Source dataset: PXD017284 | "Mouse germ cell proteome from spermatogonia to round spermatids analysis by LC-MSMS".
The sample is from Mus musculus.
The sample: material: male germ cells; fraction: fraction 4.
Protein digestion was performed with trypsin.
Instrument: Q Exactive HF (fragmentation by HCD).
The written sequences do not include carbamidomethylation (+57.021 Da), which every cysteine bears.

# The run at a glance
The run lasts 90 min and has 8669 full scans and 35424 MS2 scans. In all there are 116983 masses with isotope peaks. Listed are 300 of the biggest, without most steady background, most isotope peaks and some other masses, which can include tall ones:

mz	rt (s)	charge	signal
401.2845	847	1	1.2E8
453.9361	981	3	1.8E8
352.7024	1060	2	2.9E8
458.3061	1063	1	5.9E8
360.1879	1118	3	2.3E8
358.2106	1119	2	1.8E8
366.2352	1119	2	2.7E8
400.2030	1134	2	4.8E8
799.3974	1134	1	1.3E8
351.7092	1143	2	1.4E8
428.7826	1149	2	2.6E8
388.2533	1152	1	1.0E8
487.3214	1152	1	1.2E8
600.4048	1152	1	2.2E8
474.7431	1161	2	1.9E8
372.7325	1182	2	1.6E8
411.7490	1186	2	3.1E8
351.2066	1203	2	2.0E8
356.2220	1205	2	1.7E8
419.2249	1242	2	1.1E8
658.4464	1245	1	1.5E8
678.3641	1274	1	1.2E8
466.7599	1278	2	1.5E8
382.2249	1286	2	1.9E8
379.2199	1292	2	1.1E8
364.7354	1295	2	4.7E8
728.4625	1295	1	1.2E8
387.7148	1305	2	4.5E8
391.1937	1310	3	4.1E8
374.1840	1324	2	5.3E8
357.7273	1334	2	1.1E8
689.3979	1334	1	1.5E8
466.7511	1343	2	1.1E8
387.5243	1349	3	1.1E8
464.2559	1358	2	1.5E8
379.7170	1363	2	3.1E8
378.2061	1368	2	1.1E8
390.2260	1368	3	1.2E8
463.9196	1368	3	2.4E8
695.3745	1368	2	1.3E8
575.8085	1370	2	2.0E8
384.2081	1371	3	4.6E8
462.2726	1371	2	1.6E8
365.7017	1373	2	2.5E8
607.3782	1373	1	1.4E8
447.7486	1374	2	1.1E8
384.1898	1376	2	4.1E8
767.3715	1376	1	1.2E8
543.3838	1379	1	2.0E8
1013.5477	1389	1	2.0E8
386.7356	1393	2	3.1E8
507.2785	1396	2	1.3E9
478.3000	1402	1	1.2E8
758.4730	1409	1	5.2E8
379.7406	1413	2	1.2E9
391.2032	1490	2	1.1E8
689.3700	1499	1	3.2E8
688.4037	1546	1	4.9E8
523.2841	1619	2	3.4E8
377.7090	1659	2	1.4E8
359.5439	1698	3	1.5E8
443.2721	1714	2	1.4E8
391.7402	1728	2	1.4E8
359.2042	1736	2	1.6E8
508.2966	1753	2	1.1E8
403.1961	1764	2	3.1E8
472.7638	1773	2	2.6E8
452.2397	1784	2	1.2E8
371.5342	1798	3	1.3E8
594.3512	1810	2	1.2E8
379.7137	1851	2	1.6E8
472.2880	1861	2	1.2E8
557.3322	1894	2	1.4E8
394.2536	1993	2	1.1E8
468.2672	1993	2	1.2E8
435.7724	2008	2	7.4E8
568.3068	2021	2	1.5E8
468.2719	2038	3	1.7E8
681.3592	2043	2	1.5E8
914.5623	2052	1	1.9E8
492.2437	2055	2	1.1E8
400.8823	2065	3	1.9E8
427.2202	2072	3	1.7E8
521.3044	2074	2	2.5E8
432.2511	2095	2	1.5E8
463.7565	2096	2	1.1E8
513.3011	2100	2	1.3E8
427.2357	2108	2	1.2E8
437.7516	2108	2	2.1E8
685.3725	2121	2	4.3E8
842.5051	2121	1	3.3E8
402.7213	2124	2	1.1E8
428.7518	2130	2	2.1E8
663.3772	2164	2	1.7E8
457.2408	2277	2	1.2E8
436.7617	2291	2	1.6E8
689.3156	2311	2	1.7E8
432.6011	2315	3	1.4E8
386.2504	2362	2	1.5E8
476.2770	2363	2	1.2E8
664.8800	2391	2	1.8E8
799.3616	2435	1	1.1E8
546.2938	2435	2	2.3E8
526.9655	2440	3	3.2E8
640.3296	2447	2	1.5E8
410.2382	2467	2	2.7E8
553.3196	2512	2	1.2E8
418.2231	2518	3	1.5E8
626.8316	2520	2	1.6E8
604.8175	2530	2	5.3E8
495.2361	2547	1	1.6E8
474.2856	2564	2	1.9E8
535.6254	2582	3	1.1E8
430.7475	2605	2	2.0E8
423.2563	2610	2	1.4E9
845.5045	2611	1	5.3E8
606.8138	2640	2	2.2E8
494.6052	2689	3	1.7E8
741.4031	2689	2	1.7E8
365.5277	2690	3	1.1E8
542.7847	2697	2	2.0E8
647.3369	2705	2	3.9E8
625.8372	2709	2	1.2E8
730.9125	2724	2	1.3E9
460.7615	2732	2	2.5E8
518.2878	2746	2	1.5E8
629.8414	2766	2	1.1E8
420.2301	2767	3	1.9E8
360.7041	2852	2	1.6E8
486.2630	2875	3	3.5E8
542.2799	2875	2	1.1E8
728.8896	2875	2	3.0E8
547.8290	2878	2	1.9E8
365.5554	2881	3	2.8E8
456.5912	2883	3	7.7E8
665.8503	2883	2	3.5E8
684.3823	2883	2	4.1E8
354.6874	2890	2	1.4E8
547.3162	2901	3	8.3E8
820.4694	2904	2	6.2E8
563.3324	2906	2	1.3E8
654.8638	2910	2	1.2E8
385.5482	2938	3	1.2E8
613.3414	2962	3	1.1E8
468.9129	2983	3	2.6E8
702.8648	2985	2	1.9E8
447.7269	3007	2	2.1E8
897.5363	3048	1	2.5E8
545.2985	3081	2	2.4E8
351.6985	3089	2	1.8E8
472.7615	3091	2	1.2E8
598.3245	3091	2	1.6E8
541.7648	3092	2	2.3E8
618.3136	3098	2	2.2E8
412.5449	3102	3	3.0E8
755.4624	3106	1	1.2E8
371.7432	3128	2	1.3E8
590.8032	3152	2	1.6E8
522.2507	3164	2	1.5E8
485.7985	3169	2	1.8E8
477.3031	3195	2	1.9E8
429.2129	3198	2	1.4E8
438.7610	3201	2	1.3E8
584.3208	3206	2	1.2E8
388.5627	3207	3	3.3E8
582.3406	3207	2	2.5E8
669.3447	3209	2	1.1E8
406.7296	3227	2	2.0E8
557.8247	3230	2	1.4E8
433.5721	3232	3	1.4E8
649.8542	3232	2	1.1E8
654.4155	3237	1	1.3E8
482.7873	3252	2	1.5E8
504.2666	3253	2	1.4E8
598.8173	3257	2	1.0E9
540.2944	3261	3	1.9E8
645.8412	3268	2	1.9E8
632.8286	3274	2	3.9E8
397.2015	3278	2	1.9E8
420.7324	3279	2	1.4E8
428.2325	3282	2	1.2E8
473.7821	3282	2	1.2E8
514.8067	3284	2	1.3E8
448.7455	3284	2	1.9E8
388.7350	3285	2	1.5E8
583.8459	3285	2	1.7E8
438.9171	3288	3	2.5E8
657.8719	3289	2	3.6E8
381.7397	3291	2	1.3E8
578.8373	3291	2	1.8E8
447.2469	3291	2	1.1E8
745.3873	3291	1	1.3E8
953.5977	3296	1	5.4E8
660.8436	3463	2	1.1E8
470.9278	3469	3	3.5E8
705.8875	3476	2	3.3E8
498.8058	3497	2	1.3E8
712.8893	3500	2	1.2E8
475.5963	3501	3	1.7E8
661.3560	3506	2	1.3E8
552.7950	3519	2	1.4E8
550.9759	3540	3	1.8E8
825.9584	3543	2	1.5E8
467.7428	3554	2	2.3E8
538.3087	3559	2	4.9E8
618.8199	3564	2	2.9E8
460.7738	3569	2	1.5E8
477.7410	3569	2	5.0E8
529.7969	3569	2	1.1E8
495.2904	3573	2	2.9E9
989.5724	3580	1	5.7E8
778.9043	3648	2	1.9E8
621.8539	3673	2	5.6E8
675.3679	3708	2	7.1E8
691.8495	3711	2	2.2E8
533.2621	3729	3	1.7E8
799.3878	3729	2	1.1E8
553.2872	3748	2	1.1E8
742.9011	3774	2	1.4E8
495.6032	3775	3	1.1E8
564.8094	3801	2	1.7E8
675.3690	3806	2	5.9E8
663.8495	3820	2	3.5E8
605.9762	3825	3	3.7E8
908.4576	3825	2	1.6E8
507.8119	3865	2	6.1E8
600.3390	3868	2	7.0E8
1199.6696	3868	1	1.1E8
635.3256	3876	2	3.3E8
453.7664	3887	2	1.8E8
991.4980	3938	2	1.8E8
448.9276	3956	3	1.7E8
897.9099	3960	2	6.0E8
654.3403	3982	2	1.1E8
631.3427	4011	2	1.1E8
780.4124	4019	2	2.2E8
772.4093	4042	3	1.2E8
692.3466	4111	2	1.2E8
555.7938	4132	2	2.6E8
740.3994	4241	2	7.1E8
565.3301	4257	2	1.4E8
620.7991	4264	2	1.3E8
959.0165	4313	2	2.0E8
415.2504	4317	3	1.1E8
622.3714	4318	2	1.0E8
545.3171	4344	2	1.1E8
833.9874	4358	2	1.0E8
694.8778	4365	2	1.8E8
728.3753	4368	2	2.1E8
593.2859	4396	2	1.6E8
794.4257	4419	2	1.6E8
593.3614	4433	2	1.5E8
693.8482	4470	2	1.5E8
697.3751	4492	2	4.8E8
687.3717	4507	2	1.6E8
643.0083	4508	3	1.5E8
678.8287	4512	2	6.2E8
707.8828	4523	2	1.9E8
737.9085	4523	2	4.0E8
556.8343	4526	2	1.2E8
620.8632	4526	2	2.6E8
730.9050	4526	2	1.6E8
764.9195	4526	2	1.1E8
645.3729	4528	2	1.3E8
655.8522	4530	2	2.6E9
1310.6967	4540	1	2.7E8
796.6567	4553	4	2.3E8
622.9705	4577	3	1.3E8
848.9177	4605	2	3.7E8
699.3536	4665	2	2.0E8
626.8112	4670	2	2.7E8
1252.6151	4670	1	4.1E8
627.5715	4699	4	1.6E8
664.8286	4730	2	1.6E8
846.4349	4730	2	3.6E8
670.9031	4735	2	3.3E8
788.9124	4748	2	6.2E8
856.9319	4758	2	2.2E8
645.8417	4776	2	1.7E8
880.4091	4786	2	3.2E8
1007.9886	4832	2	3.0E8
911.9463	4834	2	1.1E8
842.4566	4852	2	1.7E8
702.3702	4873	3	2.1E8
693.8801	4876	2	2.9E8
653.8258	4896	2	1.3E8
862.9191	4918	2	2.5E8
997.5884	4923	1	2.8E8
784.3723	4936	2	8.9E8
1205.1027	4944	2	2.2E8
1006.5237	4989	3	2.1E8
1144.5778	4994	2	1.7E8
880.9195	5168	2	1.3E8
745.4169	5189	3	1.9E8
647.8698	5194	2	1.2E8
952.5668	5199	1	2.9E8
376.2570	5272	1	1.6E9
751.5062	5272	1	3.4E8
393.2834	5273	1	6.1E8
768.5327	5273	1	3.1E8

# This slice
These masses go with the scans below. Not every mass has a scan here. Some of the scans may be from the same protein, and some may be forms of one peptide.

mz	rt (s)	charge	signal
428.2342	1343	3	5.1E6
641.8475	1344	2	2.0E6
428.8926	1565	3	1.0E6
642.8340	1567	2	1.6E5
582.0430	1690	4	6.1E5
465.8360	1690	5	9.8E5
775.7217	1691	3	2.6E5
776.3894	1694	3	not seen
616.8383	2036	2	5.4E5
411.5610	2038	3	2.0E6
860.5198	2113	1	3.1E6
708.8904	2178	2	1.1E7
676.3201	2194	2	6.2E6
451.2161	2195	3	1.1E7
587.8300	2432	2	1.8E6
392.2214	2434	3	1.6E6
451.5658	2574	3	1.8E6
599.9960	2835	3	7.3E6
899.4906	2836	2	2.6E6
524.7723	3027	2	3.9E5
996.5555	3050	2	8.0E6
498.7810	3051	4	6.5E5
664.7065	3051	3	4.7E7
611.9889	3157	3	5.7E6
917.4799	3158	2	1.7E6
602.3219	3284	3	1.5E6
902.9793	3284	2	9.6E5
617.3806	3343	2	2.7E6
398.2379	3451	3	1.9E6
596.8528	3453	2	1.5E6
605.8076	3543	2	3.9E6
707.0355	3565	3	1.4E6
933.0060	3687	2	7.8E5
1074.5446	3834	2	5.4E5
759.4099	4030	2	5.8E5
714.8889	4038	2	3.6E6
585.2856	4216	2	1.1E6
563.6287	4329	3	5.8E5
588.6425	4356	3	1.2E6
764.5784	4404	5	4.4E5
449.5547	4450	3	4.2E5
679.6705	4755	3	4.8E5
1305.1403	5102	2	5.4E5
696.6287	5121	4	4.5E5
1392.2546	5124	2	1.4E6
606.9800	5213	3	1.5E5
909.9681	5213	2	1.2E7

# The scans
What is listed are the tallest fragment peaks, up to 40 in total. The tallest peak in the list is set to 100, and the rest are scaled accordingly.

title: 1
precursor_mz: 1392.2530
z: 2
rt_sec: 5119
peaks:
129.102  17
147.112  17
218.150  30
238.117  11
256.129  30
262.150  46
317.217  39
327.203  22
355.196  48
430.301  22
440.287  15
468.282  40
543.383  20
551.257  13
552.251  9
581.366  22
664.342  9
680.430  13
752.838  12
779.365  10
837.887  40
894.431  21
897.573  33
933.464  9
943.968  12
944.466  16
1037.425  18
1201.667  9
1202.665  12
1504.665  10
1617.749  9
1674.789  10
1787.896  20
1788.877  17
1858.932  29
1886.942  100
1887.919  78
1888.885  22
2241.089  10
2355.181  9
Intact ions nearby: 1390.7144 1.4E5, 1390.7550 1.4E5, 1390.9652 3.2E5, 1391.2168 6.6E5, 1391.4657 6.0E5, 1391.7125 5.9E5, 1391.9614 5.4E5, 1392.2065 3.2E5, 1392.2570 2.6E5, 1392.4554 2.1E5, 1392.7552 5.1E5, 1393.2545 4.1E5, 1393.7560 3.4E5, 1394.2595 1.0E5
Best hit: AFSEADMERPLQELGLVPSAVLIVAK
Match confidence: 90%
Other candidates: none in contention
Peak assignments: 1886.942 = b17+, 355.196 = int. VPSA, 468.282 = int. PSAVL, 837.887 = b15++, 317.217 = y3+, 897.573 = y9+, 256.129 = int. PSA, 218.150 = y2+, 1858.932 = a17+, 430.301 = y4+, 581.366 = int. PSAVLI, 894.431 = b16++, 543.383 = y5+, 1037.425 = b9+, 147.112 = y1+, 129.102 = y1-H2O+, 944.466 = b17++ M+1, 752.838 = b13++, 943.968 = b17++, 238.117 = int. PSA-H2O, 2241.089 = b21+, 1504.665 = b13+, 1674.789 = b15+, 1617.749 = b14+

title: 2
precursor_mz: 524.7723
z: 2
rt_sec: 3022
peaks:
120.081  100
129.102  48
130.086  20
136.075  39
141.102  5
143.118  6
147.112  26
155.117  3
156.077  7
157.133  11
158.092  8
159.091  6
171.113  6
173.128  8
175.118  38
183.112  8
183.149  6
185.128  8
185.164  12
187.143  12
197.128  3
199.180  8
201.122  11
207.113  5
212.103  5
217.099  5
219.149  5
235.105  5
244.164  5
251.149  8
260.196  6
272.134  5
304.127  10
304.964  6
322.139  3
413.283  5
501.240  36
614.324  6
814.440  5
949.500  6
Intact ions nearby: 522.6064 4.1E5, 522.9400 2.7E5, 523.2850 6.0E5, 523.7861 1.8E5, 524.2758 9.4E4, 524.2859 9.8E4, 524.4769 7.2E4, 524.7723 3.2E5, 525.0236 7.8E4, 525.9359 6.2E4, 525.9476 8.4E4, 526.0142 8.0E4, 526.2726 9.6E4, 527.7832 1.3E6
Best hit: FSSLLPGGN(deam)R
Match confidence: 95%
Other candidates: none in contention
Peak assignments: 120.081 = immonium F, 175.118 = y1+, 501.240 = y5+, 201.122 = int. SL, 304.127 = b3-H2O+, 183.112 = int. SL-H2O, 158.092 = y1-NH3+, 173.128 = int. SL-CO, 614.324 = y6+, 814.440 = y8+, 272.134 = y2-H2O+, 207.113 = a2+, 235.105 = b2+, 212.103 = int. PGG, 217.099 = b2-H2O+, 322.139 = b3+

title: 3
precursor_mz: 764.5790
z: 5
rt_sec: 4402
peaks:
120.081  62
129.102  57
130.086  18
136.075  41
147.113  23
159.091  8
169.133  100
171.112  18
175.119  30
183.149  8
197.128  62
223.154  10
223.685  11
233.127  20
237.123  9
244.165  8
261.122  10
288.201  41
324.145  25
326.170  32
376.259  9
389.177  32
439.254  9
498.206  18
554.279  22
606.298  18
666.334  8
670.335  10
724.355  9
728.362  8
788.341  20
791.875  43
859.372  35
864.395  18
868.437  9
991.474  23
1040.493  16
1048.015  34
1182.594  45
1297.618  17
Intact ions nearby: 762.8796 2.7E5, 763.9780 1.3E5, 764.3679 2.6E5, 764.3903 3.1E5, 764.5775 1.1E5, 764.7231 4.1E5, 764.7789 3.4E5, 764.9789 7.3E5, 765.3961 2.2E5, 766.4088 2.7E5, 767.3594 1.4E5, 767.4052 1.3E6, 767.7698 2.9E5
Best hit: WHNLPAHQGAVQDQPYQLPVEIDPLIACGTGTHR
Match confidence: 90%
Other candidates: none in contention
Peak assignments: 1182.594 = y11+, 791.875 = b14++, 136.075 = immonium Y, 859.372 = y8+, 389.177 = int. QPY, 326.170 = int. PVE, 175.119 = y1+, 324.145 = b2+, 554.279 = y5-NH3+, 788.341 = y7+, 606.298 = b11++, 1297.618 = y12+, 670.335 = b12++, 868.437 = y16++, 439.254 = int. LPVE, 159.091 = immonium W

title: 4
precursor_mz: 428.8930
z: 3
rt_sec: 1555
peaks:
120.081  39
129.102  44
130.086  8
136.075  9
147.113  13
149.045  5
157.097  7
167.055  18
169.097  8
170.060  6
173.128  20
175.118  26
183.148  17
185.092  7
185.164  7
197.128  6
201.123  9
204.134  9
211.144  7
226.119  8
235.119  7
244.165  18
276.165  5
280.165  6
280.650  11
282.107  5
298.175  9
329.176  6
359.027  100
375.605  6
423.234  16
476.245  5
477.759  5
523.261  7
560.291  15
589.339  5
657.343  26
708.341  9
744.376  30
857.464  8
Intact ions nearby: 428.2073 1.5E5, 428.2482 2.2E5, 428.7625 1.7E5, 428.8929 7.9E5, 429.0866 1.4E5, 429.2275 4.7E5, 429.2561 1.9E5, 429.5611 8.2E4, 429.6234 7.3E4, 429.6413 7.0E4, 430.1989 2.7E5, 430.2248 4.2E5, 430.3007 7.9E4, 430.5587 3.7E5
Best hit: KDSPISPHFTR
Match confidence: 99%
Other candidates: none in contention
Peak assignments: 120.081 = immonium F, 744.376 = y6+, 657.343 = y5+, 175.118 = y1+, 423.234 = y3+, 560.291 = y4+, 280.650 = y4++, 298.175 = int. SPI, 857.464 = y7+, 226.119 = b2-H2O+, 329.176 = y5++, 280.165 = int. SPI-H2O, 477.759 = y8++, 276.165 = y2+

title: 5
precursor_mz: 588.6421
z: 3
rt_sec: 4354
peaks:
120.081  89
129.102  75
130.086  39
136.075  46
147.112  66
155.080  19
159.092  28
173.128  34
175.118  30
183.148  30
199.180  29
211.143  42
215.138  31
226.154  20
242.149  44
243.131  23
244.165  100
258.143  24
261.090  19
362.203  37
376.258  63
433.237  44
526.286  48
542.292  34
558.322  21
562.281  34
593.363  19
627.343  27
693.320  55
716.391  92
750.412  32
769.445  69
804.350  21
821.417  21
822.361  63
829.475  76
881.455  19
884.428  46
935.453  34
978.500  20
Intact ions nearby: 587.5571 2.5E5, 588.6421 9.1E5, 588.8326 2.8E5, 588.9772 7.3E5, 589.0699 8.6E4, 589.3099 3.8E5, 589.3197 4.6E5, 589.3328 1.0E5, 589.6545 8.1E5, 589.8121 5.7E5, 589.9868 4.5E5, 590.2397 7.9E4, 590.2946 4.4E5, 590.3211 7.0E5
Best hit: KGTSALSALLEMEASQK
Match confidence: 99%
Other candidates: none in contention
Peak assignments: 716.391 = b8+, 829.475 = b9+, 129.102 = y1-H2O+, 147.112 = y1+, 822.361 = y7+, 693.320 = y6+, 433.237 = y4+, 130.086 = y1-NH3+, 362.203 = y3+, 562.281 = y5+, 935.453 = y8+, 627.343 = b7-H2O+, 258.143 = y2-NH3+, 804.350 = y7-H2O+, 558.322 = b6+

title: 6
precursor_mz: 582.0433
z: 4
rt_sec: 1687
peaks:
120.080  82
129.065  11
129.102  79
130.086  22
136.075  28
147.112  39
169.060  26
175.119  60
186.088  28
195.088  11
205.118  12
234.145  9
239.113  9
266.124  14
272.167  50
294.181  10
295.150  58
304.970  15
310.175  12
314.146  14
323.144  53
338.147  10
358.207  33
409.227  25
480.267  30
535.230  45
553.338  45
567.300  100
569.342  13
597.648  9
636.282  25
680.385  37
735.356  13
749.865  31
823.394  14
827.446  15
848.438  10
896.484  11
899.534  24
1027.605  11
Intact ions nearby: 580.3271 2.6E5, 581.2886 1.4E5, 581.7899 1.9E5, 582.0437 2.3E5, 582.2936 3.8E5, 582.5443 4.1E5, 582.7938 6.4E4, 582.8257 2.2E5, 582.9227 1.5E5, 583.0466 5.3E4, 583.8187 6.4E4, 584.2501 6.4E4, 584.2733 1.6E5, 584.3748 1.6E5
Best hit: AGGHPDPDKNRPNAAFLSAHPR
Match confidence: 99%
Other candidates: none in contention
Peak assignments: 567.300 = y5+, 120.080 = immonium F, 175.119 = y1+, 295.150 = a4+, 323.144 = b4+, 272.167 = y2+, 535.230 = b6+, 680.385 = y6+, 749.865 = b15++, 480.267 = y4+, 186.088 = b3+, 409.227 = y3+, 827.446 = y7+, 823.394 = b16++, 205.118 = y3++, 195.088 = int. GH, 129.065 = b2+, 597.648 = y16+++

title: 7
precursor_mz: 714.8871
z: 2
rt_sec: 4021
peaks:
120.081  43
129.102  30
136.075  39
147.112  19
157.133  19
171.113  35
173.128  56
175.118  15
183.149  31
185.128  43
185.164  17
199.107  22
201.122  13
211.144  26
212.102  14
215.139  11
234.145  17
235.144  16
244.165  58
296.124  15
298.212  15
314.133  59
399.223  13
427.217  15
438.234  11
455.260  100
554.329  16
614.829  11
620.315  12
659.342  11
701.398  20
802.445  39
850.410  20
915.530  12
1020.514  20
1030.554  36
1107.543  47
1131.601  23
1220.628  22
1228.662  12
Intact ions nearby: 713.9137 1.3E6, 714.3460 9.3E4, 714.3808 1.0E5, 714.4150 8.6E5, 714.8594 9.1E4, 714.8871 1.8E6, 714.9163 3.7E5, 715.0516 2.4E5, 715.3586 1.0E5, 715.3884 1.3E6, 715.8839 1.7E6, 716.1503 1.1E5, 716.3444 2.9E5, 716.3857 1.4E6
Best hit: SLPTDLTFVPNPK
Match confidence: 99%
Other candidates: none in contention
Peak assignments: 455.260 = y4+, 314.133 = int. PTD, 244.165 = y2+, 173.128 = a2+, 120.081 = immonium F, 802.445 = y7+, 1030.554 = y9+, 171.113 = int. PT-CO, 129.102 = y1-H2O+, 1131.601 = y10+, 199.107 = int. PT, 701.398 = y6+, 147.112 = y1+, 554.329 = y5+, 427.217 = int. LPTD, 296.124 = int. PTD-H2O, 212.102 = int. PN, 399.223 = b4+, 201.122 = b2+, 915.530 = y8+, 1228.662 = y11+, 438.234 = y4-NH3+, 215.139 = int. LT, 614.829 = y11++
Likely also present: LPLSGLTEGVGMTR, 2+, precursor 715.88. Ions: 175.118 = y1+, 211.144 = b2+, 620.315 = y6+, 850.410 = y8+, 1020.514 = y10+, 1107.543 = y11+, 1220.628 = y12+

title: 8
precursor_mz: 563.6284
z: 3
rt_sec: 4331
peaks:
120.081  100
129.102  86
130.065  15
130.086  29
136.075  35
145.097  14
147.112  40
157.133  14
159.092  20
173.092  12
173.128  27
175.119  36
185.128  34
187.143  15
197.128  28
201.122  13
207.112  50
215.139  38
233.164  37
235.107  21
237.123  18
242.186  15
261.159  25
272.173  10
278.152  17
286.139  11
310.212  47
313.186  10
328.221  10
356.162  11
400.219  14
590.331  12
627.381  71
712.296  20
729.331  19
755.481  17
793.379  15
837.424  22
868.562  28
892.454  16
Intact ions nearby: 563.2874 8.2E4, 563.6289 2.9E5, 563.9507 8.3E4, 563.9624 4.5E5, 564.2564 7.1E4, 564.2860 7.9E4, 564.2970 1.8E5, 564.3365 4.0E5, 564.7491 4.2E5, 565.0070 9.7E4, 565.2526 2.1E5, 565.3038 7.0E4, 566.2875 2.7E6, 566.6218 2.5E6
Best hit: QWREEVASLQAIMK
Match confidence: 90%
Other candidates: none in contention
Peak assignments: 129.102 = y1-H2O+, 147.112 = y1+, 130.086 = y1-NH3+, 712.296 = b5-NH3+, 159.092 = immonium W, 729.331 = b5+, 278.152 = y2+, 590.331 = y5+, 356.162 = b5-H2O++

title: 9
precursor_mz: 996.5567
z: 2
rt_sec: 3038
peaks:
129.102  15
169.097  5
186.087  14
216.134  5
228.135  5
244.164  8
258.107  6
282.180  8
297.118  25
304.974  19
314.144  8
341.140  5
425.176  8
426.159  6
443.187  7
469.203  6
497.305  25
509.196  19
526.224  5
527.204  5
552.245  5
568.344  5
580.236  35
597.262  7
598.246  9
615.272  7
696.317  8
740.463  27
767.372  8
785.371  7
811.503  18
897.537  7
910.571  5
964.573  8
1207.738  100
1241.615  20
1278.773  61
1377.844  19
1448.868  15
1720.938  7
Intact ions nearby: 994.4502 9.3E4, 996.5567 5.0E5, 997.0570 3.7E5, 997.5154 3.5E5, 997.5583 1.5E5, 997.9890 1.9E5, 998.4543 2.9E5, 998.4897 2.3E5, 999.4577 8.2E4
Best hit: QGQETAVAPSLVAPALSKPK
Match confidence: 99%
Other candidates: none in contention
Peak assignments: 1207.738 = y12+, 1278.773 = y13+, 740.463 = y7+, 497.305 = int. PALSK, 297.118 = b3-NH3+, 1377.844 = y14+, 811.503 = y8+, 1448.868 = y15+, 129.102 = y1-H2O+, 186.087 = b2+, 598.246 = b6-NH3+, 425.176 = b4-H2O+, 282.180 = int. PAL, 314.144 = b3+, 767.372 = b8-H2O+, 244.164 = y2+, 597.262 = b6-H2O+, 443.187 = b4+, 785.371 = b8+, 615.272 = b6+, 258.107 = int. QE, 426.159 = b4-NH3+, 527.204 = b5-NH3+, 526.224 = b5-H2O+, 216.134 = int. SK, 169.097 = int. AP, 910.571 = y9+

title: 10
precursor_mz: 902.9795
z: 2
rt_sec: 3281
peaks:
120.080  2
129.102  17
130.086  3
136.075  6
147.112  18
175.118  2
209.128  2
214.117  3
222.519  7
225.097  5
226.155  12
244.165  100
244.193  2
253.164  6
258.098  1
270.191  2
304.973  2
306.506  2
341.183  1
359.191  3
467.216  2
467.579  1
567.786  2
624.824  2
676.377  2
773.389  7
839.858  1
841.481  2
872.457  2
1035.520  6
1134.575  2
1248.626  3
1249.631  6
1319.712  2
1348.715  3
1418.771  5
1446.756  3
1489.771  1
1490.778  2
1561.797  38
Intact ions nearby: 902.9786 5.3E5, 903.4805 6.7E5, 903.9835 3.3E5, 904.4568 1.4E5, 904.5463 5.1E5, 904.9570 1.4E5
Best hit: LRPYQDVYVNVVDPK
Match confidence: 99%
Other candidates: none in contention
Peak assignments: 244.165 = y2+, 1561.797 = b13+, 147.112 = y1+, 129.102 = y1-H2O+, 226.155 = y2-H2O+, 773.389 = b6+, 1035.520 = b8+, 136.075 = immonium Y, 253.164 = b2-NH3+, 1418.771 = a12+, 1248.626 = b10+, 130.086 = y1-NH3+, 359.191 = y3+, 1446.756 = b12+, 214.117 = int. VN, 872.457 = b7+, 624.824 = b10++, 270.191 = b2+, 341.183 = y3-H2O+

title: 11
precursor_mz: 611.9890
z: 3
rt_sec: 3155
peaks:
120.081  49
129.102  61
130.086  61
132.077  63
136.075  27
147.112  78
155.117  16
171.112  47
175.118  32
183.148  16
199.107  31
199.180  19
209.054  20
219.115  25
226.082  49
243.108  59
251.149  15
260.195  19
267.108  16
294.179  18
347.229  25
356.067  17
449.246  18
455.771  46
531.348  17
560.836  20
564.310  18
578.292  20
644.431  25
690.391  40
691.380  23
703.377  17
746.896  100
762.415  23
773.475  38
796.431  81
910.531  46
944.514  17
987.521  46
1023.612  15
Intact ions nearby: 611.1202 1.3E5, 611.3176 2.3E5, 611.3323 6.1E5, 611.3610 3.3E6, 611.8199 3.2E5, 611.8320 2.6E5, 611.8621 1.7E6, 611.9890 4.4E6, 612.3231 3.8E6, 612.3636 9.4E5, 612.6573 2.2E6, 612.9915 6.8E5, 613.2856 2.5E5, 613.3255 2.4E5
Best hit: NQVSYVRPAEPAFLSR
Match confidence: 90%
Other candidates: none in contention
Peak assignments: 746.896 = y13++, 796.431 = y14++, 243.108 = b2+, 120.081 = immonium F, 226.082 = b2-NH3+, 987.521 = y9+, 690.391 = y6+, 175.118 = y1+, 136.075 = immonium Y, 703.377 = y12++
Likely also present: TPLHEIALSIK, 2+, precursor 611.36. Ions: 147.112 = y1+, 199.107 = b2+, 260.195 = y2+, 347.229 = y3+, 449.246 = b4+, 531.348 = y5+, 578.292 = b5+, 644.431 = y6+, 762.415 = b7+, 773.475 = y7+, 910.531 = y8+, 1023.612 = y9+

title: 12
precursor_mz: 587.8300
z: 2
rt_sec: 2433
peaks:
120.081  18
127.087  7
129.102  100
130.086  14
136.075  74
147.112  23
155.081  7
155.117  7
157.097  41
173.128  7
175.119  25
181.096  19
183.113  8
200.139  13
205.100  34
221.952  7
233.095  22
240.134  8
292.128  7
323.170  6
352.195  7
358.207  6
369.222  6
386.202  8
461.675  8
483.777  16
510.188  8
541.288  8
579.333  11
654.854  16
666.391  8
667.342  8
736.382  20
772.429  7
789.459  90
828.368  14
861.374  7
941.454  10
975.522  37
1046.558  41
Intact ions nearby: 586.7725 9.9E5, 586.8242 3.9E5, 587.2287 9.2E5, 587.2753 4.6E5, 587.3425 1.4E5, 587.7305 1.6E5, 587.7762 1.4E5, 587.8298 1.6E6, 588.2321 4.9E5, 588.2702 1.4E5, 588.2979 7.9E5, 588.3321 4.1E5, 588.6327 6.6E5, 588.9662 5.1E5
Best hit: KAGEPLGVTFR
Match confidence: 99%
Other candidates: none in contention
Peak assignments: 789.459 = y7+, 1046.558 = y10+, 975.522 = y9+, 175.119 = y1+, 120.081 = immonium F, 200.139 = b2+, 386.202 = b4+, 183.113 = b2-NH3+, 240.134 = b3-NH3+, 772.429 = y7-NH3+, 358.207 = a4+

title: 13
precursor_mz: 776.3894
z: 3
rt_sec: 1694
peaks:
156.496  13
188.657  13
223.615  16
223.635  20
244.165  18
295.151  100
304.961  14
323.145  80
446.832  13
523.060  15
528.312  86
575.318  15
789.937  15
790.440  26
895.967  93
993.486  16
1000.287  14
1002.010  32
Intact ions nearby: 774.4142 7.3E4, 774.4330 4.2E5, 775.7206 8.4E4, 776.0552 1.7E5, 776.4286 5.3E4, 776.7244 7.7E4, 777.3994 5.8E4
Best hit: AGGHPDPDKNRPNAAFLSAHPR via the M+2 peak
Match confidence: 60%
Other candidates: anything else 40%
Peak assignments: 295.151 = a4+, 895.967 = y16++, 323.145 = b4+, 1002.010 = y18++, 790.440 = y14++ M+1, 993.486 = y18-NH3++, 789.937 = y14++

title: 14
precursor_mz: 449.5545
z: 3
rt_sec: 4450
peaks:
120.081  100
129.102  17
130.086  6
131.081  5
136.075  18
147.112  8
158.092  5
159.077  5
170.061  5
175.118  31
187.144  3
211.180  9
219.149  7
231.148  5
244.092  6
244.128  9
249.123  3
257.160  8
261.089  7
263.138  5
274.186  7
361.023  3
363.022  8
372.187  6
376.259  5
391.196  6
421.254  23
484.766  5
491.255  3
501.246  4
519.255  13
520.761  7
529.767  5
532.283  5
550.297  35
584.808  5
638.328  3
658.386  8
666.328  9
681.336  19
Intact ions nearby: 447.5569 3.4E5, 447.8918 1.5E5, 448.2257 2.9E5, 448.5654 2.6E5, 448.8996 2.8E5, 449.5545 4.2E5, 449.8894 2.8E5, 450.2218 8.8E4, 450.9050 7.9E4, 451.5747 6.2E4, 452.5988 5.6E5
Best hit: KDGAFFMEFVR
Match confidence: 99%
Other candidates: none in contention
Peak assignments: 120.081 = immonium F, 550.297 = y4+, 175.118 = y1+, 421.254 = y3+, 681.336 = y5+, 519.255 = b5+, 666.328 = b6+, 244.128 = b2+, 257.160 = y2-NH3+, 274.186 = y2+, 261.089 = int. ME, 244.092 = int. DGA, 372.187 = b4+, 158.092 = y1-NH3+, 532.283 = y4-H2O+, 501.246 = b5-H2O+, 638.328 = a6+

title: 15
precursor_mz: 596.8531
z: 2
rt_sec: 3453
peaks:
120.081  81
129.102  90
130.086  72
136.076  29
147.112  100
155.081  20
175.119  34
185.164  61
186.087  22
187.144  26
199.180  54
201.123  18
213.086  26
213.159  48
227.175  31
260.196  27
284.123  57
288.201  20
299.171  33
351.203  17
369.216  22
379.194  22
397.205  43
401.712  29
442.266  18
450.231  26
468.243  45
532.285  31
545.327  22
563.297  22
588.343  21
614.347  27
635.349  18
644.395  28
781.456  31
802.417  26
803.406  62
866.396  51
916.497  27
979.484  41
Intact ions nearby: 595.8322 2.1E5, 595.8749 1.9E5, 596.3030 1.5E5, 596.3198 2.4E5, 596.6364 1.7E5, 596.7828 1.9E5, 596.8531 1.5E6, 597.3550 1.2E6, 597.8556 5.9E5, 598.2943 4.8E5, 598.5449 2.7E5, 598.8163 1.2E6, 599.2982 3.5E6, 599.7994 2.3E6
Best hit: QGLLHVGDIIK
Match confidence: 99%
Other candidates: none in contention
Peak assignments: 147.112 = y1+, 129.102 = y1-H2O+, 130.086 = y1-NH3+, 803.406 = b8-NH3+, 299.171 = b3+, 781.456 = y7+, 532.285 = b5-NH3+, 401.712 = b8-H2O++, 644.395 = y6+, 260.196 = y2+, 802.417 = b8-H2O+, 186.087 = b2+, 545.327 = y5+, 588.343 = precursor-NH3++

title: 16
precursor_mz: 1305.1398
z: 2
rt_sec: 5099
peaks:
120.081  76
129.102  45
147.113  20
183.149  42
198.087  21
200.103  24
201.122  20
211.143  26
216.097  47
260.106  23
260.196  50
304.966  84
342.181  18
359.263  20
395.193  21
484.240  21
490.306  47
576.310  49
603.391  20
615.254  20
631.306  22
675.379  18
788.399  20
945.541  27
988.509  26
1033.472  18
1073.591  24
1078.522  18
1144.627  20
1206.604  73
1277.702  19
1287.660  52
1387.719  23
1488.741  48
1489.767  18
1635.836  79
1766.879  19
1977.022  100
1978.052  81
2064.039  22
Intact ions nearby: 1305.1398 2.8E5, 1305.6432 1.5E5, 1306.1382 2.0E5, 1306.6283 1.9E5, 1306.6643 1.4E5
Best hit: GSAMQASPLMFTDQAQQDVIMVLK
Match confidence: 99%
Other candidates: none in contention
Peak assignments: 1977.022 = y17+, 1635.836 = y14+, 120.081 = immonium F, 260.196 = y2+, 490.306 = y4+, 216.097 = b3+, 129.102 = y1-H2O+, 183.149 = int. PL-CO, 945.541 = y8+, 211.143 = int. PL, 200.103 = int. QA, 1073.591 = y9+, 1387.719 = y12+, 260.106 = int. MQ, 2064.039 = y18+, 198.087 = b3-H2O+, 1144.627 = y10+, 603.391 = y5+, 615.254 = b7-H2O+, 147.113 = y1+, 359.263 = y3+, 1766.879 = y15+, 342.181 = int. PLM

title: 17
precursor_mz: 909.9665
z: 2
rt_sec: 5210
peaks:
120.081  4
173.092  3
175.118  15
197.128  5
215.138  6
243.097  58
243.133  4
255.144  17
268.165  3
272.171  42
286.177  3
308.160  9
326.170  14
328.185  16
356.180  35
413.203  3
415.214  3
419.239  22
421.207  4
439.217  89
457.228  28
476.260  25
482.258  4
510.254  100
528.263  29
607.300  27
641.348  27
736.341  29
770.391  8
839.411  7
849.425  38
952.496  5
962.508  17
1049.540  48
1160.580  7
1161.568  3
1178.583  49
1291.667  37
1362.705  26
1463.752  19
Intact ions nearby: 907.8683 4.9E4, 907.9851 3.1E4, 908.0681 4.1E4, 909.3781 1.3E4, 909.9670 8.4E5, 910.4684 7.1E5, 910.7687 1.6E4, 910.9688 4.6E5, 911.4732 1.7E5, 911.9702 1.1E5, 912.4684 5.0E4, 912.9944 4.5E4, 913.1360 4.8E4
Best hit: (ac)-AELTALESLIEMGFPR
Match confidence: 99%
Other candidates: none in contention
Peak assignments: 510.254 = b5-H2O+, 439.217 = b4-H2O+, 243.097 = b2+, 1178.583 = y10+, 1049.540 = y9+, 272.171 = y2+, 849.425 = y7+, 1291.667 = y11+, 356.180 = b3+, 736.341 = y6+, 528.263 = b5+, 457.228 = b4+, 607.300 = y5+, 641.348 = b6+, 1362.705 = y12+, 476.260 = y4+, 419.239 = y3+, 1463.752 = y13+, 962.508 = y8+, 255.144 = y2-NH3+, 328.185 = a3+, 175.118 = y1+, 770.391 = b7+, 1160.580 = y10-H2O+, 839.411 = b8-H2O+, 215.138 = int. LT, 952.496 = b9-H2O+, 197.128 = int. LT-H2O, 243.133 = int. EL, 120.081 = immonium F, 268.165 = int. LTA-H2O, 415.214 = int. ELTA, 173.092 = int. TA, 286.177 = int. LTA

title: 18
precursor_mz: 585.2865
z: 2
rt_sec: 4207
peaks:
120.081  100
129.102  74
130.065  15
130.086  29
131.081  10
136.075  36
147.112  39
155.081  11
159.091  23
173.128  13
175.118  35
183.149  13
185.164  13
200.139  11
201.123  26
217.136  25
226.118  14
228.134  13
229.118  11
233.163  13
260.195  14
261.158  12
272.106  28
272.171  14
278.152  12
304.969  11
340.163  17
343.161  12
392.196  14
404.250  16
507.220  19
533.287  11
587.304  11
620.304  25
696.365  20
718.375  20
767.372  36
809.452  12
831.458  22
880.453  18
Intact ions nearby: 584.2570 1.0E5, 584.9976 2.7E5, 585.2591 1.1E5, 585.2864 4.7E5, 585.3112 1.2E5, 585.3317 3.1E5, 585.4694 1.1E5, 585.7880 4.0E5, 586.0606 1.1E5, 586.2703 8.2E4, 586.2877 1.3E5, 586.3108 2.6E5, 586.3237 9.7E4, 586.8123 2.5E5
Best hit: ASMLFLDNMK
Match confidence: 99%
Other candidates: none in contention
Peak assignments: 120.081 = immonium F, 129.102 = y1-H2O+, 147.112 = y1+, 767.372 = y6+, 130.086 = y1-NH3+, 272.106 = b3-H2O+, 620.304 = y5+, 507.220 = y4+, 880.453 = y7+, 392.196 = y3+, 343.161 = int. LDN, 278.152 = y2+, 131.081 = a2+
Likely also present: DLKPQNLLINAEGSIK, 3+, precursor 585.00. Ions: 229.118 = b2+, 260.195 = y2+, 404.250 = y4+, 533.287 = y5+, 696.365 = b6+, 718.375 = y7+, 809.452 = b7+, 831.458 = y8+

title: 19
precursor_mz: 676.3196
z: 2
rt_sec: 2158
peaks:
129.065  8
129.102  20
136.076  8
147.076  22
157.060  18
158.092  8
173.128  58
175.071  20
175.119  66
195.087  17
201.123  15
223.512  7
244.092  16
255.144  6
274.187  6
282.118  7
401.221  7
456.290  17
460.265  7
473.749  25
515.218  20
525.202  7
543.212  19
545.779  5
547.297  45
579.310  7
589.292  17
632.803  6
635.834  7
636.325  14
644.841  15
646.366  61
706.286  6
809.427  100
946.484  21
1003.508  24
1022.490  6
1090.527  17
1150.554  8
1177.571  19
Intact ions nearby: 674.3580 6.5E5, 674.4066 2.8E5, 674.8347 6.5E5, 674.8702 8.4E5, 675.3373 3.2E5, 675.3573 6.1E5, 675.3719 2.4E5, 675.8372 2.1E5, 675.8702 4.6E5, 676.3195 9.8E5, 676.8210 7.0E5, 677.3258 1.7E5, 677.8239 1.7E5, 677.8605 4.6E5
Best hit: SSSSGHYVSWVR
Match confidence: 99%
Other candidates: none in contention
Peak assignments: 809.427 = y6+, 175.119 = y1+, 646.366 = y5+, 547.297 = y4+, 473.749 = y7++, 1003.508 = y8+, 147.076 = a2+, 946.484 = y7+, 515.218 = a6+, 175.071 = b2+, 543.212 = b6+, 1177.571 = y10+, 157.060 = b2-H2O+, 1090.527 = y9+, 195.087 = int. GH, 589.292 = y10++, 244.092 = b3-H2O+, 158.092 = y1-NH3+, 136.076 = immonium Y, 282.118 = int. SGH, 525.202 = b6-H2O+, 460.265 = y3+, 274.187 = y2+, 706.286 = b7+, 632.803 = y11++, 545.779 = y9++

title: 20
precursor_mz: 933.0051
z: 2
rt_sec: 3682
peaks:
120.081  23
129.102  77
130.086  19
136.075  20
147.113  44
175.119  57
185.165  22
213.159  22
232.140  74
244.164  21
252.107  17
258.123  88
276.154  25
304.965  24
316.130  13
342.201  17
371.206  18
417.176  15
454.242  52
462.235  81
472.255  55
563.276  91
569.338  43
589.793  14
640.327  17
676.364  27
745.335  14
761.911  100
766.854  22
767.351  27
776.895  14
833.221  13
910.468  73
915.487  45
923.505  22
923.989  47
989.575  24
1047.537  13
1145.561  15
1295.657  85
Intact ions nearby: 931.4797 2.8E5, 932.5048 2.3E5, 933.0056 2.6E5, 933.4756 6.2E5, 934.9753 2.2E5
Best hit: unknown

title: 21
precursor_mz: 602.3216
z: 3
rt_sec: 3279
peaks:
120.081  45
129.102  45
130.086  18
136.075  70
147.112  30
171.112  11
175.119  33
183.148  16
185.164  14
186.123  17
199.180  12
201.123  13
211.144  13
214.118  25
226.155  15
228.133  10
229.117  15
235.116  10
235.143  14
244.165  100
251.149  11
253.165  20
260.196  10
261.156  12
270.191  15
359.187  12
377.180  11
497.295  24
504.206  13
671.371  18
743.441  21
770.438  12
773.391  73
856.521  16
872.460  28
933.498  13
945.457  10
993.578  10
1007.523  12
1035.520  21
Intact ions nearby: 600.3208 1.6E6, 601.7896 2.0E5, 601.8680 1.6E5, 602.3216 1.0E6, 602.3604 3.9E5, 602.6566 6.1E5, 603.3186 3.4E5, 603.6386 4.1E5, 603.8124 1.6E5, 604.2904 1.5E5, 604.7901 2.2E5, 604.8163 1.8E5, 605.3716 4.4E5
The same neutral mass as scan 10, in a different charge state and at about the same time. The peaks in common include scan 10's b2+, b6+, b7+, b8+, y1+, y2+ and y3+.
Best hit: LRPYQDVYVNVVDPK
Match confidence: 99%
Other candidates: none in contention
Peak assignments: 244.165 = y2+, 773.391 = b6+, 136.075 = immonium Y, 129.102 = y1-H2O+, 175.119 = b3-H2O++, 147.112 = y1+, 872.460 = b7+, 214.118 = int. VN, 1035.520 = b8+, 253.165 = b2-NH3+, 130.086 = y1-NH3+, 671.371 = y6+, 186.123 = int. VN-CO, 270.191 = b2+, 226.155 = y2-H2O+, 933.498 = y8+, 504.206 = int. PYQD, 359.187 = y3+, 1007.523 = a8+, 770.438 = y7+, 377.180 = int. YVN

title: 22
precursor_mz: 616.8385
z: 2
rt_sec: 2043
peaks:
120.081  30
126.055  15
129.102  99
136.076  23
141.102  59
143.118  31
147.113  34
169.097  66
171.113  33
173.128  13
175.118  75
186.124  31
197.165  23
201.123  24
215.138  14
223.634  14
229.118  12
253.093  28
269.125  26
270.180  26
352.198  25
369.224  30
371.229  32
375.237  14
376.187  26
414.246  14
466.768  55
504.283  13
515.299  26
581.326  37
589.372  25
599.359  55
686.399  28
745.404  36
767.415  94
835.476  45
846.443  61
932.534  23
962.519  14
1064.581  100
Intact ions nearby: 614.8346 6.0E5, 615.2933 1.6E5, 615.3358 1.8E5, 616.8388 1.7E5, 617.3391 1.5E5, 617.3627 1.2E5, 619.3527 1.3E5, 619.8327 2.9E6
Best hit: APPSLPHSASLR
Match confidence: 90%
Other candidates: none in contention
Peak assignments: 1064.581 = y10+, 767.415 = y7+, 175.118 = y1+, 169.097 = b2+, 141.102 = a2+, 581.326 = y11++, 515.299 = y5-H2O+, 375.237 = y3+

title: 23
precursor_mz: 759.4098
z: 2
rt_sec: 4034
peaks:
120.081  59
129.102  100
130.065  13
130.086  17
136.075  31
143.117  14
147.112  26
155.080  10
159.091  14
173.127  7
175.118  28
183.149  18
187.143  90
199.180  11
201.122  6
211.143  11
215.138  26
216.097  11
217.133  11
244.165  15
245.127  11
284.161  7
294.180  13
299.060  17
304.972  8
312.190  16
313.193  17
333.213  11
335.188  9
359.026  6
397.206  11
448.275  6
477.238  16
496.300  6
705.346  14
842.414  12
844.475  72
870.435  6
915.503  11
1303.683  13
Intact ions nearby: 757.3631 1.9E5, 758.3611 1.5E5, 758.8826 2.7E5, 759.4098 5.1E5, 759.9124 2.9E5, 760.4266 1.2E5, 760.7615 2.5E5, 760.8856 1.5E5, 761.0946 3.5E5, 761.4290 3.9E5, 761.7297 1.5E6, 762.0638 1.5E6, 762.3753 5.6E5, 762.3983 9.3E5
Best hit: TISGPFAPGLEITSK
Match confidence: 90%
Other candidates: none in contention
Peak assignments: 129.102 = y1-H2O+, 187.143 = a2+, 844.475 = y8+, 120.081 = immonium F, 147.112 = y1+, 215.138 = b2+, 130.086 = y1-NH3+, 1303.683 = y13+, 397.206 = int. PGLE, 217.133 = int. PF-CO, 915.503 = y9+, 245.127 = int. PF, 155.080 = int. GP, 335.188 = y3+, 284.161 = b3-H2O+, 173.127 = int. IS-CO, 201.122 = int. IS, 448.275 = y4+

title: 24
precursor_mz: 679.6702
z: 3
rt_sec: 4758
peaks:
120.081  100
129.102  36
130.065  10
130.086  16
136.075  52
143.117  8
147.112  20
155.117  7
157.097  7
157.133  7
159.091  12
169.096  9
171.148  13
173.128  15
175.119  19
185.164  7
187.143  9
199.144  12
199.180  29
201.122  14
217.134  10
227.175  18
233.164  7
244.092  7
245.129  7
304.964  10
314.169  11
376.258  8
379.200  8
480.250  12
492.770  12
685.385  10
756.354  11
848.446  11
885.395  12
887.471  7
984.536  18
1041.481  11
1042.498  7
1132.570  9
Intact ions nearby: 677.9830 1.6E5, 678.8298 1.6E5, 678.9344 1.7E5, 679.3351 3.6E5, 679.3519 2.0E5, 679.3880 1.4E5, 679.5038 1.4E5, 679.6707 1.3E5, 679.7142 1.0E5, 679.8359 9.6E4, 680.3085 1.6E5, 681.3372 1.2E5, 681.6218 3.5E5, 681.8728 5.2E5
Best hit: KSLIDQYFGVEFETTMK via the M+1 peak
Match confidence: 99%
Other candidates: none in contention
Peak assignments: 120.081 = immonium F, 136.075 = immonium Y, 129.102 = y1-H2O+, 199.180 = int. LI-CO, 147.112 = y1+, 227.175 = int. LI, 130.086 = y1-NH3+, 173.128 = int. SL-CO, 201.122 = int. SL, 885.395 = y7+, 480.250 = y4+, 756.354 = y6+, 848.446 = b7+, 1041.481 = y9+, 685.385 = b6+, 379.200 = y3+, 157.097 = int. GV, 244.092 = int. DQ

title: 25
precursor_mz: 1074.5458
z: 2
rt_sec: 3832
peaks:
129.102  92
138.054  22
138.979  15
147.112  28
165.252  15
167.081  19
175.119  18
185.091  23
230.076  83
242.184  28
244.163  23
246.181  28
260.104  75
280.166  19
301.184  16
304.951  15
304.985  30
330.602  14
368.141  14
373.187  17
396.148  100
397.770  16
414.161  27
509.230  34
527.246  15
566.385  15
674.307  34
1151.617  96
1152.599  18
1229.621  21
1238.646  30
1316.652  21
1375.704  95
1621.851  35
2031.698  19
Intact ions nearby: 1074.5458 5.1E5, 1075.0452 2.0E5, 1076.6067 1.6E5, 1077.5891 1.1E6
Best hit: DNPSIFVHSPHALMLQDVK
Match confidence: 99%
Other candidates: none in contention
Peak assignments: 396.148 = b4-H2O+, 1151.617 = y10+, 1375.704 = y12+, 129.102 = y1-H2O+, 230.076 = b2+, 1621.851 = y14+, 509.230 = b5-H2O+, 674.307 = b6+, 1238.646 = y11+, 147.112 = y1+, 246.181 = y2+, 414.161 = b4+, 185.091 = int. PS, 167.081 = int. PS-H2O, 373.187 = int. MLQ, 527.246 = b5+

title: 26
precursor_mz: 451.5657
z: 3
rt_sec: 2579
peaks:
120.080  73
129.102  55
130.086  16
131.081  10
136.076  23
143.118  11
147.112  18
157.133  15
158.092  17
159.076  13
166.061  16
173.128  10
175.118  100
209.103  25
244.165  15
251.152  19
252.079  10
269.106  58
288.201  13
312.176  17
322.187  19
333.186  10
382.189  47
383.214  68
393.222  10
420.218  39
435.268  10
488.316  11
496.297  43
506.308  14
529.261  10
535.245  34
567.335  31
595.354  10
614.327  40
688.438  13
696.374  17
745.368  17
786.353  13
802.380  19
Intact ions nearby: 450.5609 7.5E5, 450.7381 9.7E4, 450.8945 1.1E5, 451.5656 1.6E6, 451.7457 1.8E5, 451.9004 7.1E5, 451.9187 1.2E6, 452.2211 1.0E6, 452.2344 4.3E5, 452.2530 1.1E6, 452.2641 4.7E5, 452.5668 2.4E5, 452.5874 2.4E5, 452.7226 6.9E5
Best hit: MHLFQEAIAHR
Match confidence: 99%
Other candidates: none in contention
Peak assignments: 175.118 = y1+, 120.080 = immonium F, 383.214 = y3+, 269.106 = b2+, 382.189 = b3+, 496.297 = y4+, 567.335 = y5+, 209.103 = int. AH, 322.187 = int. IAH, 312.176 = y2+, 696.374 = y6+, 158.092 = y1-NH3+, 786.353 = b6+, 529.261 = b4+, 393.222 = int. AIAH

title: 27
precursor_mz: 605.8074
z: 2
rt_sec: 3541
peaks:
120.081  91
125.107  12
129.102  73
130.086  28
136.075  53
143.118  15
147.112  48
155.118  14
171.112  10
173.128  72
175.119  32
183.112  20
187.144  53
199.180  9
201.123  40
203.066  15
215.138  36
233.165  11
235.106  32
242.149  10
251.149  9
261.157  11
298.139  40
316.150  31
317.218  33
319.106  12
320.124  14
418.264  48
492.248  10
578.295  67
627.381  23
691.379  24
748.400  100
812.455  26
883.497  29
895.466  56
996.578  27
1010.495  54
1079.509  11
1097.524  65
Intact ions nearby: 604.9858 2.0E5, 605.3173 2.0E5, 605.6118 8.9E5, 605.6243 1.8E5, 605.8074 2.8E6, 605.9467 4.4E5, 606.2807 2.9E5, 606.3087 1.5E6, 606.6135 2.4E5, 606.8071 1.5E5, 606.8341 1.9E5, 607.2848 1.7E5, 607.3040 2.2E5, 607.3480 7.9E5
Best hit: LSDFGLCTGLK
Match confidence: 99%
Other candidates: none in contention
Peak assignments: 748.400 = y7+, 120.081 = immonium F, 129.102 = y1-H2O+, 173.128 = a2+, 578.295 = y5+, 1097.524 = y10+, 895.466 = y8+, 1010.495 = y9+, 418.264 = y4+, 147.112 = y1+, 298.139 = b3-H2O+, 201.123 = b2+, 317.218 = y3+, 316.150 = b3+, 130.086 = y1-NH3+, 691.379 = y6+, 183.112 = b2-H2O+, 143.118 = int. GL-CO, 203.066 = int. SD, 320.124 = int. DFG, 319.106 = int. CTG, 1079.509 = y10-H2O+, 171.112 = int. GL
Likely also present: TLLAGQPELLR, 2+, precursor 605.86. Ions: 175.119 = y1+, 215.138 = b2+, 627.381 = y5+, 812.455 = y7+, 883.497 = y8+, 996.578 = y9+

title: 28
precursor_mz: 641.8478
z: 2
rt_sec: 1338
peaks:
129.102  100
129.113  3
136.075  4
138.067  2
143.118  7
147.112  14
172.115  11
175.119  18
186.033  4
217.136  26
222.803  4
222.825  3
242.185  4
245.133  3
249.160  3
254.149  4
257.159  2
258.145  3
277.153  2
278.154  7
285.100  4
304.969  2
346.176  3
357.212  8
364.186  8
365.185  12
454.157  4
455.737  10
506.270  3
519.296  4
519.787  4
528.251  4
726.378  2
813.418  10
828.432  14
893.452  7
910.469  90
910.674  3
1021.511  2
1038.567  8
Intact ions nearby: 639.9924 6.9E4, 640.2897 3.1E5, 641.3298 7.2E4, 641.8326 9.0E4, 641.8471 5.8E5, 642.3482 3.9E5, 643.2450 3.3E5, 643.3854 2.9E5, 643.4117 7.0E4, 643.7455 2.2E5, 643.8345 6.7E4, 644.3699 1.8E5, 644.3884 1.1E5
Best hit: MLKPSAHLTER
Match confidence: 99%
Other candidates: none in contention
Peak assignments: 910.469 = y8+, 217.136 = a2+, 175.119 = y1+, 455.737 = y8++, 813.418 = y7+, 1038.567 = y9+, 893.452 = y8-NH3+, 242.185 = int. LK, 519.787 = y9++, 506.270 = int. PSAHL, 245.133 = b2+, 129.113 = immonium R, 726.378 = y6+

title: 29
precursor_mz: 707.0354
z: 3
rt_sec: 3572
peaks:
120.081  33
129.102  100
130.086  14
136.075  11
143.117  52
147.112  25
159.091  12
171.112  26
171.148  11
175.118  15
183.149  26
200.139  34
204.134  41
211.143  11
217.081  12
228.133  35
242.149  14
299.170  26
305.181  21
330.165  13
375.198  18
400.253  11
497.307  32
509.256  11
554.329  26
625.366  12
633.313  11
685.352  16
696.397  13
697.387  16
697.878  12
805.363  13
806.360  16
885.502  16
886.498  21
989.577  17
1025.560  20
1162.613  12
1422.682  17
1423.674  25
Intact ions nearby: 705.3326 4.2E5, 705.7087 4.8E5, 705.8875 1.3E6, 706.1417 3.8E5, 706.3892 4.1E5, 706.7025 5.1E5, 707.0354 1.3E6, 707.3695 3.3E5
Best hit: GLQMTGPISAHSLEAAGPPVGK via the M+1 peak
Match confidence: 99%
Other candidates: none in contention
Peak assignments: 129.102 = y1-H2O+, 143.117 = a2+, 204.134 = y2+, 497.307 = y5+, 171.112 = b2+, 299.170 = b3+, 554.329 = y6+, 147.112 = y1+, 1423.674 = b14+ M+1, 1025.560 = y11+, 1422.682 = b14+, 130.086 = y1-NH3+, 696.397 = y8+, 330.165 = int. SLE, 625.366 = y7+, 1162.613 = y12+, 400.253 = y4+

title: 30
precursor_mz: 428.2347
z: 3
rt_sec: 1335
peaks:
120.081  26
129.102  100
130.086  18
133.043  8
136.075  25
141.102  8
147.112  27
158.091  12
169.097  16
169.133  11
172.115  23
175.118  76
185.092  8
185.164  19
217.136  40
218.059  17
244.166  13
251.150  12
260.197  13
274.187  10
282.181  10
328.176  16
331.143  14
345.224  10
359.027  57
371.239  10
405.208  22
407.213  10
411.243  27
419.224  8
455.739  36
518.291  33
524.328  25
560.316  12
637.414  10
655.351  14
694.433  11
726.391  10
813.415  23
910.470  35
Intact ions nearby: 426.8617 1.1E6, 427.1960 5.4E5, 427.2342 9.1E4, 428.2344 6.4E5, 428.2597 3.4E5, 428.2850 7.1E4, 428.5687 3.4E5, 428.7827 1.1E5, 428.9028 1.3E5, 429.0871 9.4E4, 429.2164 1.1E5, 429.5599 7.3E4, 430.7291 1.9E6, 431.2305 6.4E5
Same neutral mass as scan 28, in a different charge state and at about the same time. Recurring here: scan 28's y1+, y6+, y7+, y8+ and y8++.
Best hit: MLKPSAHLTER
Match confidence: 99%
Other candidates: none in contention
Peak assignments: 175.118 = y1+, 217.136 = a2+, 455.739 = y8++, 910.470 = y8+, 518.291 = y4+, 813.415 = y7+, 405.208 = y3+, 328.176 = y5++, 655.351 = y5+, 158.091 = y1-NH3+, 407.213 = y7++, 726.391 = y6+
Likely also present: CGIIHVR, 2+, precursor 427.73. Ions: 218.059 = b2+, 274.187 = y2+, 331.143 = b3+, 411.243 = y3+, 524.328 = y4+, 637.414 = y5+, 694.433 = y6+

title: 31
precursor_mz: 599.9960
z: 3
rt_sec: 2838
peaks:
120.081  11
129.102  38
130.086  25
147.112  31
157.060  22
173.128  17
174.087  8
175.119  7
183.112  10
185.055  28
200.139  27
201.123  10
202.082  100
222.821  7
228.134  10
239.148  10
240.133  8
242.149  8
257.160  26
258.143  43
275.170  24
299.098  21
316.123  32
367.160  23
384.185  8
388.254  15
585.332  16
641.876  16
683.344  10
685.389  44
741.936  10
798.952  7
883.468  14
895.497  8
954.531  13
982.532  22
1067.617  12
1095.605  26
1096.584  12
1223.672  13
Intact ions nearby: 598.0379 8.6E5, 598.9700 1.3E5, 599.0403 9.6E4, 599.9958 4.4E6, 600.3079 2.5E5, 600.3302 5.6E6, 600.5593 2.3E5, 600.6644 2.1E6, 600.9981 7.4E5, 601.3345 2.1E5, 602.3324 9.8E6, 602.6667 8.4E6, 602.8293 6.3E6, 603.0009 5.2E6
Best hit: SNNISISERPVNVLQK
Match confidence: 99%
Other candidates: none in contention
Peak assignments: 202.082 = b2+, 685.389 = y12++, 258.143 = y2-NH3+, 129.102 = y1-H2O+, 316.123 = b3+, 147.112 = y1+, 185.055 = b2-NH3+, 200.139 = int. NI-CO, 257.160 = y2-H2O+, 130.086 = y1-NH3+, 275.170 = y2+, 299.098 = b3-NH3+, 173.128 = int. IS-CO, 641.876 = y11++, 585.332 = y10++, 388.254 = y3+, 228.134 = int. NI, 741.936 = y13++, 201.123 = int. IS, 183.112 = int. IS-H2O, 174.087 = a2+, 242.149 = int. LQ, 798.952 = y14++

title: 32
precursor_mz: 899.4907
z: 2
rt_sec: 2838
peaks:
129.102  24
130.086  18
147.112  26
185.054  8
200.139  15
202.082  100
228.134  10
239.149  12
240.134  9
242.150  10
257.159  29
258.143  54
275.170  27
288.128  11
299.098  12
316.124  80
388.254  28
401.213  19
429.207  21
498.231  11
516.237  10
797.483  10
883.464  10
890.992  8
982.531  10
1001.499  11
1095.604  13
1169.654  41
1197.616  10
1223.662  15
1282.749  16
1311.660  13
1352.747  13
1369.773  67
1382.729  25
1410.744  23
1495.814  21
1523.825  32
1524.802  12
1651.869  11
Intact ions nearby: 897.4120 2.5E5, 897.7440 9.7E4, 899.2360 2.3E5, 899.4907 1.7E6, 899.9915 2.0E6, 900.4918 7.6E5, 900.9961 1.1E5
The same neutral mass as scan 31, in a different charge state and at about the same time. Shared peaks include scan 31's b2+, b3+, y1+, y2+ and y3+.
Best hit: SNNISISERPVNVLQK
Match confidence: 99%
Other candidates: none in contention
Peak assignments: 202.082 = b2+, 316.124 = b3+, 1369.773 = y12+, 258.143 = y2-NH3+, 1169.654 = y10+, 1523.825 = b14+, 257.159 = y2-H2O+, 388.254 = y3+, 275.170 = y2+, 147.112 = y1+, 129.102 = y1-H2O+, 1495.814 = a14+, 429.207 = b4+, 401.213 = a4+, 130.086 = y1-NH3+, 1282.749 = y11+, 200.139 = int. NI-CO, 1311.660 = b12+, 1352.747 = y12-NH3+, 299.098 = b3-NH3+, 1001.499 = b9+, 498.231 = b5-H2O+, 1651.869 = b15+, 288.128 = a3+, 242.150 = int. LQ, 797.483 = y7+, 228.134 = int. NI, 516.237 = b5+, 1197.616 = b11+, 185.054 = b2-NH3+

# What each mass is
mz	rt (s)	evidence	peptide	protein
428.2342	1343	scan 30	MLKPSAHLTER	Kit
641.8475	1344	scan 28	MLKPSAHLTER	Kit
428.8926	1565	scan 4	KDSPISPHFTR	Lrba
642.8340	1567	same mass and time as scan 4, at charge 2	KDSPISPHFTR	Lrba
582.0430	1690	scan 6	AGGHPDPDKNRPNAAFLSAHPR	Tbce
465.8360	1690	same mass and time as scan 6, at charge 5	AGGHPDPDKNRPNAAFLSAHPR	Tbce
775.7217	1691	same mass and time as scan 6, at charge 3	AGGHPDPDKNRPNAAFLSAHPR	Tbce
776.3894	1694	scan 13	AGGHPDPDKNRPNAAFLSAHPR via the M+2 peak (uncertain)	Tbce, if the peptide is right
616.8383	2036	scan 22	APPSLPHSASLR	Rasal2
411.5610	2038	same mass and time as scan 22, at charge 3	APPSLPHSASLR	Rasal2
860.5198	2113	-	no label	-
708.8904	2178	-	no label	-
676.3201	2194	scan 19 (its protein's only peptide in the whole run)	SSSSGHYVSWVR	Usp14 (rests on one peptide)
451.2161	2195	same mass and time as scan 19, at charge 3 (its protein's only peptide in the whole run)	SSSSGHYVSWVR	Usp14 (rests on one peptide)
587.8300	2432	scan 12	KAGEPLGVTFR	Pals2
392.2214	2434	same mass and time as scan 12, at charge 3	KAGEPLGVTFR	Pals2
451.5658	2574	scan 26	MHLFQEAIAHR	Depdc5
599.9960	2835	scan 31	SNNISISERPVNVLQK	Tbce
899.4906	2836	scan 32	SNNISISERPVNVLQK	Tbce
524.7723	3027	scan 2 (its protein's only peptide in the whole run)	FSSLLPGGN(deam)R	Snupn (rests on one peptide)
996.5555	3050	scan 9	QGQETAVAPSLVAPALSKPK	Mapre1
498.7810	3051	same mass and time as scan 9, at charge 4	QGQETAVAPSLVAPALSKPK	Mapre1
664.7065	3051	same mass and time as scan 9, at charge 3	QGQETAVAPSLVAPALSKPK	Mapre1
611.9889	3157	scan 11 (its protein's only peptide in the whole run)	NQVSYVRPAEPAFLSR	Uncharacterized protein KIAA1143 homolog (Q8K039) (rests on one peptide)
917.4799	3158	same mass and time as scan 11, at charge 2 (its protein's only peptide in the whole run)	NQVSYVRPAEPAFLSR	Uncharacterized protein KIAA1143 homolog (Q8K039) (rests on one peptide)
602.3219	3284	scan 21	LRPYQDVYVNVVDPK	Depdc5
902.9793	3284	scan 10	LRPYQDVYVNVVDPK	Depdc5
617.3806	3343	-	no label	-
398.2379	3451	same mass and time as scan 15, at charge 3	QGLLHVGDIIK	Pals2 (or a close relative)
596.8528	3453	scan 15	QGLLHVGDIIK	Pals2 (or a close relative)
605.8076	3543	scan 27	LSDFGLCTGLK	Stk38 (or a close relative)
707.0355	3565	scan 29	GLQMTGPISAHSLEAAGPPVGK via the M+1 peak	Depdc5
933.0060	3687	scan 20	no label	-
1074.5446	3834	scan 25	DNPSIFVHSPHALMLQDVK	Lrba
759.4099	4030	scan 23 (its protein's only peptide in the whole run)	TISGPFAPGLEITSK	Nbeal1 (rests on one peptide)
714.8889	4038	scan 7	SLPTDLTFVPNPK	Kit
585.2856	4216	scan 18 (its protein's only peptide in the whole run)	ASMLFLDNMK	Fam151b (rests on one peptide)
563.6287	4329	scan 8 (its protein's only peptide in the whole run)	QWREEVASLQAIMK	Rabep1 (rests on one peptide)
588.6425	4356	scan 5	KGTSALSALLEMEASQK	Depdc5
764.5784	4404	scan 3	WHNLPAHQGAVQDQPYQLPVEIDPLIACGTGTHR	Lrba
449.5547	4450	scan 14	KDGAFFMEFVR	Depdc5
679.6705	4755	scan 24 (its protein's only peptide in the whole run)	KSLIDQYFGVEFETTMK via the M+1 peak	Usp14 (rests on one peptide)
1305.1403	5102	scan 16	GSAMQASPLMFTDQAQQDVIMVLK	Lrba
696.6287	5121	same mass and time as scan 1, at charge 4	AFSEADMERPLQELGLVPSAVLIVAK	Ubxn1
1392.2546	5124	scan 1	AFSEADMERPLQELGLVPSAVLIVAK	Ubxn1
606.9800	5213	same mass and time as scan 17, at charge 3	(ac)-AELTALESLIEMGFPR	Ubxn1
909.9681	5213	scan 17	(ac)-AELTALESLIEMGFPR	Ubxn1

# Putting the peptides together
- Scans 1 and 17: 2 peptides of UBX domain-containing protein 1 (Ubxn1, Q922Y1). These scans cover residues 2-17 and 268-293 of its 297 residues.
- Scans 3, 4, 16 and 25: 4 peptides of Lipopolysaccharide-responsive and beige-like anchor protein (Lrba, Q9ESE1). These scans cover residues 438-456, 977-987, 2483-2506 and 2543-2576 of its 2856 residues.
- Scans 5, 10, 14, 21, 26 and 29: 5 peptides of GATOR1 complex protein DEPDC5 (Depdc5, P61460). These scans cover residues 79-93, 1004-1042, 1077-1087 and 1457-1467 of its 1591 residues.
- Scans 6, 31 and 32: 2 peptides of Tubulin-specific chaperone E (Tbce, Q8CIV8). These scans cover residues 239-254 and 393-414 of its 524 residues. Scan 13 may belong here too.
- Scans 7, 28 and 30: 2 peptides of Mast/stem cell growth factor receptor Kit (Kit, P05532). These scans cover residues 156-168 and 627-637 of its 979 residues.
- Scans 12 and 15: 2 peptides of Protein PALS2 (Pals2, Q9JLB0). These scans cover residues 135-145 and 165-175 of its 553 residues. 1 of the peptides could also come from a close relative.
- Scans 19 and 24: 2 peptides of Ubiquitin carboxyl-terminal hydrolase 14 (Usp14, Q9JMA1). These scans cover residues 240-256 and 429-440 of its 493 residues.